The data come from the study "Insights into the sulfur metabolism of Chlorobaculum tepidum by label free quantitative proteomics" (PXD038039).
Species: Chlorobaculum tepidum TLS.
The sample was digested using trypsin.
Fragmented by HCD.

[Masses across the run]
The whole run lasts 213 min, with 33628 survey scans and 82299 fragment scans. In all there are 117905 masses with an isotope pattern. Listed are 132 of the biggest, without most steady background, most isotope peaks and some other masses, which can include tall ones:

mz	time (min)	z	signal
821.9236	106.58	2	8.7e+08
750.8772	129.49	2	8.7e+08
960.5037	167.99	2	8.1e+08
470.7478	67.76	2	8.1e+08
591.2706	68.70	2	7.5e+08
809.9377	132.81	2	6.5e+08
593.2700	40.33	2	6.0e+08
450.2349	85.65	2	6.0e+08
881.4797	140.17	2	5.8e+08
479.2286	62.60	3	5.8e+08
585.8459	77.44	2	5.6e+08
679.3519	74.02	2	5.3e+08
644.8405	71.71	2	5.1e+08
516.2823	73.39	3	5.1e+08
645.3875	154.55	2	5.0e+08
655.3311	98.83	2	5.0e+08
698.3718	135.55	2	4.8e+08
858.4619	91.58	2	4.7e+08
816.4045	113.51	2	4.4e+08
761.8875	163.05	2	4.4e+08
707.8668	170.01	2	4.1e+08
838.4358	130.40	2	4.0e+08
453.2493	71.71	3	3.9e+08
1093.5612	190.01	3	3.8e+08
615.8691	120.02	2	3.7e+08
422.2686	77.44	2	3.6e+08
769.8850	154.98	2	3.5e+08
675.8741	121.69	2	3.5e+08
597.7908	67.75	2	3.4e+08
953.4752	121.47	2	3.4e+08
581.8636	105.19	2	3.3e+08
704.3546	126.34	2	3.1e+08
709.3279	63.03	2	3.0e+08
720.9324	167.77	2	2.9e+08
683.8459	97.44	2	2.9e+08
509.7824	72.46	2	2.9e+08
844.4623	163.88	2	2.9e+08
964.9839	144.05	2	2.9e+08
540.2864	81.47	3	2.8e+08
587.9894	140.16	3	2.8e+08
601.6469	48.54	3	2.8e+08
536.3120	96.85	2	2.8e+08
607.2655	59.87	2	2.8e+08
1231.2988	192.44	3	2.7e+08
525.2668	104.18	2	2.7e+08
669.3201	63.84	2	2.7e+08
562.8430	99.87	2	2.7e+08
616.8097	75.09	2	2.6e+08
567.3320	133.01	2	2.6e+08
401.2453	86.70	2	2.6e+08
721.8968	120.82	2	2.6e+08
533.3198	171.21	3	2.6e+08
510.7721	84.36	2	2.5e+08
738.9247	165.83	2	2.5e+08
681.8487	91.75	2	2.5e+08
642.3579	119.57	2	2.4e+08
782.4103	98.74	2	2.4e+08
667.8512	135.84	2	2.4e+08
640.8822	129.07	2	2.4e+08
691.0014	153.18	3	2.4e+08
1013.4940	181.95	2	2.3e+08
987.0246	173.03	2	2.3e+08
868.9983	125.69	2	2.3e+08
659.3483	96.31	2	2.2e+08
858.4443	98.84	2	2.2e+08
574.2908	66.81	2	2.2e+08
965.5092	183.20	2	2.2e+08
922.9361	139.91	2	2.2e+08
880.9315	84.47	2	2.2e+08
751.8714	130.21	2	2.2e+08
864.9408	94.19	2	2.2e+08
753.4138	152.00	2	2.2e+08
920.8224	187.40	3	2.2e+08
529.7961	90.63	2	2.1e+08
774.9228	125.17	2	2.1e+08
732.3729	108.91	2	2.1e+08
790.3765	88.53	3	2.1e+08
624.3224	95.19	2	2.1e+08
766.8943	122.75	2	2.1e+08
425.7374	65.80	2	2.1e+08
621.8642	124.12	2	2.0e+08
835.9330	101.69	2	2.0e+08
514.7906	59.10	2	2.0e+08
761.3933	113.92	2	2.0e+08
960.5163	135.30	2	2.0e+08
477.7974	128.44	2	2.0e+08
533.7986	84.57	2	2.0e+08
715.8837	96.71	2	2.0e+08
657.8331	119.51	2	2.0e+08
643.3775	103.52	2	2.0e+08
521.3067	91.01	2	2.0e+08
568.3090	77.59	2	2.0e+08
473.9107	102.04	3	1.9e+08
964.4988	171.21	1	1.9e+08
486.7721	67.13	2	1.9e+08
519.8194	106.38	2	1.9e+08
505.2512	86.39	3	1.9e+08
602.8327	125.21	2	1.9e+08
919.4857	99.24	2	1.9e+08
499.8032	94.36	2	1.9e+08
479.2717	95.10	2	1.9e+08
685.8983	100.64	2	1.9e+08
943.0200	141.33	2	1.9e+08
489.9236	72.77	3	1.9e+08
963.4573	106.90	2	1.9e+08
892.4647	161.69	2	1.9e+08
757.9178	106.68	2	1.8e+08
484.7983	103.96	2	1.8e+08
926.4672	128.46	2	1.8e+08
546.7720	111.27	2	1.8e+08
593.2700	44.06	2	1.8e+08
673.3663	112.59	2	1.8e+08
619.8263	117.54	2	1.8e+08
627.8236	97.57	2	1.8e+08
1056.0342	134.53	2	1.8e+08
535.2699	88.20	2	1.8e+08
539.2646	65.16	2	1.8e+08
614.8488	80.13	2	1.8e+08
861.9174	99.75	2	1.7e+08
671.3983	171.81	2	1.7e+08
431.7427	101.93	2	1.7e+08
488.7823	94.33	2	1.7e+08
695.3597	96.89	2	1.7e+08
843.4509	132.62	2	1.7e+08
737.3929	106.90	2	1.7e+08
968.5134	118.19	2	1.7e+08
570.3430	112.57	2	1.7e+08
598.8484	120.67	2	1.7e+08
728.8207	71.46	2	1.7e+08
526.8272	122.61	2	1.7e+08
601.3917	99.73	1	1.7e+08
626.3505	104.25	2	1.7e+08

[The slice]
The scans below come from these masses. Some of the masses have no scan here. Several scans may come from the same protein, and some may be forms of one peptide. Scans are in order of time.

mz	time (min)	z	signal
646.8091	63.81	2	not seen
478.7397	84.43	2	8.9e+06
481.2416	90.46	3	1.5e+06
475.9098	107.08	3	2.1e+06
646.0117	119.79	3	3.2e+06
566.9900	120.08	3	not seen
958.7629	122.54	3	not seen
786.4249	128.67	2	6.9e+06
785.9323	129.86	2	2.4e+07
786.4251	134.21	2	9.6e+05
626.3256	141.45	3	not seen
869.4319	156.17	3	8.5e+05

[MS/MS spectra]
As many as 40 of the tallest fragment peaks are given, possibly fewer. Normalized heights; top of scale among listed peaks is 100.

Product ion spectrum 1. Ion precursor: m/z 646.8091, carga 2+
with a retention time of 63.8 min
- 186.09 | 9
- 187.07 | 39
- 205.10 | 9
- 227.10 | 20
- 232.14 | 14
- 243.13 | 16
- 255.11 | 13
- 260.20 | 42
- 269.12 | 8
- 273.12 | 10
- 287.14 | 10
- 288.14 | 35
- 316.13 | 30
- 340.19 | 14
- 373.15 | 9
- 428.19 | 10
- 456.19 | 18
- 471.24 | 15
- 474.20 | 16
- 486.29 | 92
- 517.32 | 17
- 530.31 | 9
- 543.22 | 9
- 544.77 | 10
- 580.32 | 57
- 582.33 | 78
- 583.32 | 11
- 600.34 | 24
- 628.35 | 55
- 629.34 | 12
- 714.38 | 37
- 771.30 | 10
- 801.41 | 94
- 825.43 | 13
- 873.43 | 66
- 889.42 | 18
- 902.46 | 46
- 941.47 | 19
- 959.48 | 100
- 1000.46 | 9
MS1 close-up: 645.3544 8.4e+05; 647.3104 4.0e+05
Likeliest peptide: EGFGTSNNPEIK, probability 0.99
Matched peaks:
187.07  b2
205.10  internal GF
227.10  internal PE
243.13  internal EI
260.20  y2
316.13  b3-H2O
340.19  internal PEI
373.15  b4-H2O
471.24  y9-H2O²⁺
474.20  b5-H2O
486.29  y4
544.77  y10-H2O²⁺
582.33  y5-H2O
600.34  y5
714.38  y6
801.41  y7
902.46  y8
941.47  y9-H2O
959.48  y9

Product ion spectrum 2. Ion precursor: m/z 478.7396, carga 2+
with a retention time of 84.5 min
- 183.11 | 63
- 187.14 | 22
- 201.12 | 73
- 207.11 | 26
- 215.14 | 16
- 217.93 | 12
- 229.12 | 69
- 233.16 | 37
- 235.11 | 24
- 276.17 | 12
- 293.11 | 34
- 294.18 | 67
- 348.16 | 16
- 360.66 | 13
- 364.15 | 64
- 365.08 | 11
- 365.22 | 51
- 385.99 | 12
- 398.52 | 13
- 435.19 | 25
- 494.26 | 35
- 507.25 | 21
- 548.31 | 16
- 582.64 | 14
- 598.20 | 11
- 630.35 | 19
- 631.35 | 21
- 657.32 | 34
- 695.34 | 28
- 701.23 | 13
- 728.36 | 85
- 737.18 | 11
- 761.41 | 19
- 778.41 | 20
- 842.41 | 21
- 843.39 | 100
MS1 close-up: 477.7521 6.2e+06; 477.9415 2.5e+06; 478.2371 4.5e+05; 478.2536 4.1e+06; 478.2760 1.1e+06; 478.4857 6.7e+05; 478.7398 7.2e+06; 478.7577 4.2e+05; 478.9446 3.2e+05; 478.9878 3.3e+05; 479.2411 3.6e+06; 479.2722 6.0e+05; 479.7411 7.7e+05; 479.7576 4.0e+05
Likeliest peptide: LDAYEAFK, probability 0.99
Matched peaks:
201.12  a2
207.11  internal AY-CO
229.12  b2
235.11  internal AY
276.17  y2-H2O
293.11  internal YE
294.18  y2
348.16  internal EAF
364.15  internal AYE
365.22  y3
435.19  internal AYEA
494.26  y4
657.32  y5
728.36  y6
843.39  y7

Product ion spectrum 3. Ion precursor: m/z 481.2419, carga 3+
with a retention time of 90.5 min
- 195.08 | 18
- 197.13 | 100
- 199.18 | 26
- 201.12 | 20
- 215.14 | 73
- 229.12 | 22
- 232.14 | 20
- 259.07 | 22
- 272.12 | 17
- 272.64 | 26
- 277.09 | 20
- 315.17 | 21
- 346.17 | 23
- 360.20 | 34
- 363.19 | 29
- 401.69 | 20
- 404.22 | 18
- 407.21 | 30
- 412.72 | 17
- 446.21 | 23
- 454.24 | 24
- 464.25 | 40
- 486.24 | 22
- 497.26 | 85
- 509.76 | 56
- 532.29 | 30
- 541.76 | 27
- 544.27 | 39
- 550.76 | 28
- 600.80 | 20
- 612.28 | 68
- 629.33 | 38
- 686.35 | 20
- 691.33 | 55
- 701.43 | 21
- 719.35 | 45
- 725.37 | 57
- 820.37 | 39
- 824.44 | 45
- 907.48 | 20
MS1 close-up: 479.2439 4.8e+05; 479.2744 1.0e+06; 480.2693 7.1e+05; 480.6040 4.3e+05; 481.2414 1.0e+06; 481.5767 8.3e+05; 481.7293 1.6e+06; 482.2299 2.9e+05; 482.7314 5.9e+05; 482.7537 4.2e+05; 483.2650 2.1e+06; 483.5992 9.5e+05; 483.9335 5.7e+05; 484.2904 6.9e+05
Likeliest peptide: EIVEM[Oxidation]VLDHQGR, probability 0.99
Matched peaks:
215.14  a2
232.14  y2
360.20  y3
363.19  y6²⁺
412.72  y7²⁺
454.24  y8-CH4SO²⁺
486.24  y8²⁺
497.26  y4
550.76  y9²⁺
612.28  y5
725.37  y6
824.44  y7
907.48  y8-CH4SO

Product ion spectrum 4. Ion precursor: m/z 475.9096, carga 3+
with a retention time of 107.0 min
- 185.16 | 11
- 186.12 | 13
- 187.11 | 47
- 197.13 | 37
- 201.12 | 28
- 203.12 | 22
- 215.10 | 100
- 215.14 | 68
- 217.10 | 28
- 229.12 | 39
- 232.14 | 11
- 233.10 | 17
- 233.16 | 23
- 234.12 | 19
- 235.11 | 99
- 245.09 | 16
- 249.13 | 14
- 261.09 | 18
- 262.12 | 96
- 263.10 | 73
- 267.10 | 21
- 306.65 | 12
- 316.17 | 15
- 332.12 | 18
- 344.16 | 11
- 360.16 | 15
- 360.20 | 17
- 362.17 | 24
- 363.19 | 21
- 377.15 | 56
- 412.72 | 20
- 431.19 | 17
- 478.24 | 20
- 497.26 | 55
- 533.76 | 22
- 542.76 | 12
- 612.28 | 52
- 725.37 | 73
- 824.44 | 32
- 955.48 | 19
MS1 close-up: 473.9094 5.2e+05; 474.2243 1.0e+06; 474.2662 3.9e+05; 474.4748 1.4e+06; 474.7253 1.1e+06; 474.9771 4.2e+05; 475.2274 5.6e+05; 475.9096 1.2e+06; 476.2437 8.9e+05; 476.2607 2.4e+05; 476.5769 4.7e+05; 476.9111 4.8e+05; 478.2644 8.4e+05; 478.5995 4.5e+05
Against scan 3, the neutral mass is about 16.00 Da lighter. The peaks in common include that scan's y2, y3, y4, y5, y6, y6²⁺, y7 and y7²⁺. Moved by the same mass, divided by the ion's charge: scan 3's y8²⁺ to 478.24, y9²⁺ to 542.76.
Likeliest peptide: EIVEMVLDHQGR, probability 0.99
Matched peaks:
215.14  a2
232.14  y2
249.13  y4²⁺
306.65  y5²⁺
360.16  internal VEM
360.20  y3
363.19  y6²⁺
412.72  y7²⁺
478.24  y8²⁺
497.26  y4
542.76  y9²⁺
612.28  y5
725.37  y6
824.44  y7
955.48  y8

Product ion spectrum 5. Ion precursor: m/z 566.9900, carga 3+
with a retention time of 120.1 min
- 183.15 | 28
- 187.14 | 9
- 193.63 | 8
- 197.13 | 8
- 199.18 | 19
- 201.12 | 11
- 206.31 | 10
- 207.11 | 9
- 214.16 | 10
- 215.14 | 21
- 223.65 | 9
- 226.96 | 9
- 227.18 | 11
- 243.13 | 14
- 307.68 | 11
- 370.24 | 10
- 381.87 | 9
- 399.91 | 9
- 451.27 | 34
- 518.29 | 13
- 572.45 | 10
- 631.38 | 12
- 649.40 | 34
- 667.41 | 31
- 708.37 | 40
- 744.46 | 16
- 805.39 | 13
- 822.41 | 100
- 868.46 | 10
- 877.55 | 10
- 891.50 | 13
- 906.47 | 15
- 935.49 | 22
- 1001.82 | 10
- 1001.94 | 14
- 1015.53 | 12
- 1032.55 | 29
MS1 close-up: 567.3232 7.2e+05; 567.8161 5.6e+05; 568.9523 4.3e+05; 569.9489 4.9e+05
Likeliest peptide: KAGLPVTPINGAEYLR, probability 0.90
Matched peaks:
197.13  internal PV
201.12  internal VT
370.24  b4
451.27  y3
649.40  b7-H2O
667.41  b7
708.37  y6
822.41  y7
877.55  b9
935.49  y8
1015.53  y9-NH3
1032.55  y9

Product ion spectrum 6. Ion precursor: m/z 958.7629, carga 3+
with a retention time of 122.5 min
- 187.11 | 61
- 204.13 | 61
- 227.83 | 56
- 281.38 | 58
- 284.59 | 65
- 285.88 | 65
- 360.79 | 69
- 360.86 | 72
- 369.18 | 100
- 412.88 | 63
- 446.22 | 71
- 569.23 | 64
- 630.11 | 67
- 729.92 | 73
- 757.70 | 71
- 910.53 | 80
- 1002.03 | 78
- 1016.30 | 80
Likeliest peptide: unassigned

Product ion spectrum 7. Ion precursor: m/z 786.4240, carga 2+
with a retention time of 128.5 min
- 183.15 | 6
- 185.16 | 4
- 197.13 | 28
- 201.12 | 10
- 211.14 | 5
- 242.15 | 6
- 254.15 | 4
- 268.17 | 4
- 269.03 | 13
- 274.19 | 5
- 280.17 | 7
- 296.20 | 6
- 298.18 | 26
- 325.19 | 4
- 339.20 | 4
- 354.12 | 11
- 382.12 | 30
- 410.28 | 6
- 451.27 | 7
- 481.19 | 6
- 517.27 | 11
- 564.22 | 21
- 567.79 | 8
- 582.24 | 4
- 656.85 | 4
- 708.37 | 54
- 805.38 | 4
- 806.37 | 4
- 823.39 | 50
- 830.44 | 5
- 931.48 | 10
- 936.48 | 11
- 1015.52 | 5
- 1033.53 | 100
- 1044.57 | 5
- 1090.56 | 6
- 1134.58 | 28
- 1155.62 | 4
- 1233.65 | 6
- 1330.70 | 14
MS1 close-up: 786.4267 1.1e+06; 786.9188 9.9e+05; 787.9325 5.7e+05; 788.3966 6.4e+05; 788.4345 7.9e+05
Likeliest peptide: AGLPVTPIN[Deamidated]GAEYLR, probability 0.99
Matched peaks:
183.15  internal LP-CO
197.13  internal PV
201.12  internal VT
211.14  internal LP
242.15  b3
268.17  internal GLP
280.17  internal PVT-H2O
298.18  internal PVT
339.20  b4
451.27  y3
517.27  y9²⁺
567.79  y10²⁺
656.85  y12-H2O²⁺
708.37  y6
805.38  y7-H2O
806.37  y7-NH3
823.39  y7
936.48  y8
1015.52  y9-H2O
1033.53  y9
1134.58  y10
1233.65  y11
1330.70  y12

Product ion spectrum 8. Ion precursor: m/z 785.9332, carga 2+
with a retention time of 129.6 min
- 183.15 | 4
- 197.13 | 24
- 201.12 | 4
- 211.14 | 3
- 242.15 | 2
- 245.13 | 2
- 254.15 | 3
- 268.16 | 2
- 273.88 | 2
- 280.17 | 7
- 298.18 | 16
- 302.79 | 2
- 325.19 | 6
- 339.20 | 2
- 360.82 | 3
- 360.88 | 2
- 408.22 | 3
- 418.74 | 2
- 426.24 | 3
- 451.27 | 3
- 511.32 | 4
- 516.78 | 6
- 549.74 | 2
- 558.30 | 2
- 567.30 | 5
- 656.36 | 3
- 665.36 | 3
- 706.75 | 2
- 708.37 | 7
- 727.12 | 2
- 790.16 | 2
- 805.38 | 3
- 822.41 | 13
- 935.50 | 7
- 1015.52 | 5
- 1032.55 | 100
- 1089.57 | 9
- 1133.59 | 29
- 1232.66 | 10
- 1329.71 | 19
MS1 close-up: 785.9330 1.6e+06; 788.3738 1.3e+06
Compared with scan 7, this peptide measures about 0.98 Da lighter. Recurring here: scan 7's b3, b4, y3 and y6. Moved by the same mass, divided by the ion's charge: scan 7's y7 to 822.41, y8 to 935.50, y9 to 1032.55, y9²⁺ to 516.78, y10 to 1133.59.
Likeliest peptide: AGLPVTPINGAEYLR, probability 0.99
Matched peaks:
183.15  internal LP-CO
197.13  internal PV
201.12  internal VT
211.14  internal LP
242.15  b3
268.16  internal GLP
280.17  internal PVT-H2O
298.18  internal PVT
325.19  internal PIN
339.20  b4
426.24  internal TPIN
451.27  y3
516.78  y9²⁺
558.30  y10-H2O²⁺
567.30  y10²⁺
656.36  y12-H2O²⁺
665.36  y12²⁺
708.37  y6
805.38  y7-NH3
822.41  y7
935.50  y8
1015.52  y9-NH3
1032.55  y9
1133.59  y10
1232.66  y11
1329.71  y12

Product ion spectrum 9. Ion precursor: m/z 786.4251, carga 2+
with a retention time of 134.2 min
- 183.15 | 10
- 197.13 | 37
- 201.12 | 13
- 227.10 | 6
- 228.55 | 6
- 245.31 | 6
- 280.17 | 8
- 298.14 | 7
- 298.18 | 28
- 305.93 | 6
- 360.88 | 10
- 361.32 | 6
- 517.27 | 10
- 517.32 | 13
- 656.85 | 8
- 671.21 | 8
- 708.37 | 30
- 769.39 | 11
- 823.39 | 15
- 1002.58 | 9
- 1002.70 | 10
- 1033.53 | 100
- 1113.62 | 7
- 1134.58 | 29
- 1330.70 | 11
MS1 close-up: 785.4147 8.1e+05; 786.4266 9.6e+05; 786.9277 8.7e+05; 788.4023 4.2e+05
The same precursor as scan 7, but 6 min later. Recurring here: scan 7's y6, y7, y9, y9²⁺, y10 and y12.
Likeliest peptide: AGLPVTPIN[Deamidated]GAEYLR, probability 0.90
Matched peaks:
197.13  internal PV
201.12  internal VT
280.17  internal PVT-H2O
298.18  internal PVT
517.27  y9²⁺
656.85  y12-H2O²⁺
708.37  y6
823.39  y7
1033.53  y9
1134.58  y10
1330.70  y12

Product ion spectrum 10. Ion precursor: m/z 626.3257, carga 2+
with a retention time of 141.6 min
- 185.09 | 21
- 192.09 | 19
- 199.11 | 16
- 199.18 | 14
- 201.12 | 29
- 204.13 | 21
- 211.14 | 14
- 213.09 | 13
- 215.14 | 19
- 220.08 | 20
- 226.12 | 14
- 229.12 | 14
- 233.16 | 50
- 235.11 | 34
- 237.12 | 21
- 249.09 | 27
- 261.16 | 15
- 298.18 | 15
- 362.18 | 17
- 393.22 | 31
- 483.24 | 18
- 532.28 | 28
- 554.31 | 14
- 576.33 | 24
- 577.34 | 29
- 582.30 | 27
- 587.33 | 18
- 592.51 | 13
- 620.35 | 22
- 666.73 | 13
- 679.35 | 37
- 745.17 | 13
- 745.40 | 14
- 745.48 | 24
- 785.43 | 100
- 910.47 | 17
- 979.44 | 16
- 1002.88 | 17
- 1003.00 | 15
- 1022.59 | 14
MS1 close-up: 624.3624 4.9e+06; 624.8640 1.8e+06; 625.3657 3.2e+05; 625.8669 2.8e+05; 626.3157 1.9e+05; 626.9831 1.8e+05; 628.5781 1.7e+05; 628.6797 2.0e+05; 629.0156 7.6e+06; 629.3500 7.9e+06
Likeliest peptide: unassigned

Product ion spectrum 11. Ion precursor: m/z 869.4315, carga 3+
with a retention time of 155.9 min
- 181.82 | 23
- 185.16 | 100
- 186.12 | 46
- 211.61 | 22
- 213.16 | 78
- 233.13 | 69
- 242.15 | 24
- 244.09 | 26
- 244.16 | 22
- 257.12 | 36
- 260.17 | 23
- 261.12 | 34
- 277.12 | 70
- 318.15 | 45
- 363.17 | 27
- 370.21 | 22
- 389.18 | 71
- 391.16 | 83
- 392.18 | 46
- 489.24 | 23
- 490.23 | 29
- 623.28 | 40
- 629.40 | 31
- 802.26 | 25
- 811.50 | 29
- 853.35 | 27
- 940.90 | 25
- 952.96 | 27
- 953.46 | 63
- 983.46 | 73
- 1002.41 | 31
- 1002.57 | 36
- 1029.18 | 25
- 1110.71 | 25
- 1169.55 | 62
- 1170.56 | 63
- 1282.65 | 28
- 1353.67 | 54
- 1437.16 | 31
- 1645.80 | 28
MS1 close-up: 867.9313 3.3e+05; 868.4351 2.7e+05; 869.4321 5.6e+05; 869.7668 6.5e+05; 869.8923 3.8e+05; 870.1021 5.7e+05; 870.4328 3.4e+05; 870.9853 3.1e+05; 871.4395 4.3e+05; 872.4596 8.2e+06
Likeliest peptide: VIFENVPYGAYAISVLHDENGNGK, probability 0.90
Matched peaks:
185.16  a2
186.12  y2-H2O
213.16  b2
318.15  internal PYG
363.17  internal GAYA
389.18  internal PYGA
391.16  internal FEN
489.24  y5
490.23  internal FENV
623.28  internal PYGAYA
853.35  y8-NH3
952.96  y18²⁺
983.46  y9
1169.55  y11
1170.56  y11 13C
1282.65  y12
1353.67  y13

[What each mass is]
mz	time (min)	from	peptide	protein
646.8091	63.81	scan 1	EGFGTSNNPEIK	DUF2141 domain-containing protein (Q8KD37)
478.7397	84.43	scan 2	LDAYEAFK	3-deoxy-D-manno-octulosonate 8-phosphate phosphatase (Q8KG81)
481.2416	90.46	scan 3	EIVEM[Oxidation]VLDHQGR	3-deoxy-D-manno-octulosonate 8-phosphate phosphatase (Q8KG81)
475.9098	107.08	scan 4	EIVEMVLDHQGR	3-deoxy-D-manno-octulosonate 8-phosphate phosphatase (Q8KG81)
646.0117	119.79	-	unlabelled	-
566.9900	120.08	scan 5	KAGLPVTPINGAEYLR	3-deoxy-D-manno-octulosonate 8-phosphate phosphatase (Q8KG81)
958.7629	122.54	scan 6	unlabelled	-
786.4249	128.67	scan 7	AGLPVTPIN[Deamidated]GAEYLR	3-deoxy-D-manno-octulosonate 8-phosphate phosphatase (Q8KG81)
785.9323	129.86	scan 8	AGLPVTPINGAEYLR	3-deoxy-D-manno-octulosonate 8-phosphate phosphatase (Q8KG81)
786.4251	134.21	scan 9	AGLPVTPIN[Deamidated]GAEYLR	3-deoxy-D-manno-octulosonate 8-phosphate phosphatase (Q8KG81)
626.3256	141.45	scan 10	unlabelled	-
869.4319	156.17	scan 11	VIFENVPYGAYAISVLHDENGNGK	DUF2141 domain-containing protein (Q8KD37)

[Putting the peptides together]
- Scans 1 and 11: 2 peptides of DUF2141 domain-containing protein (CT1218, Q8KD37). These scans cover residues 76-99 and 110-121 of its 157 residues.
- Scans 2, 3, 4, 5, 7, 8 and 9: 4 peptides of 3-deoxy-D-manno-octulosonate 8-phosphate phosphatase (CT0087, Q8KG81). These scans cover residues 104-111, 136-151 and 169-180 of its 190 residues.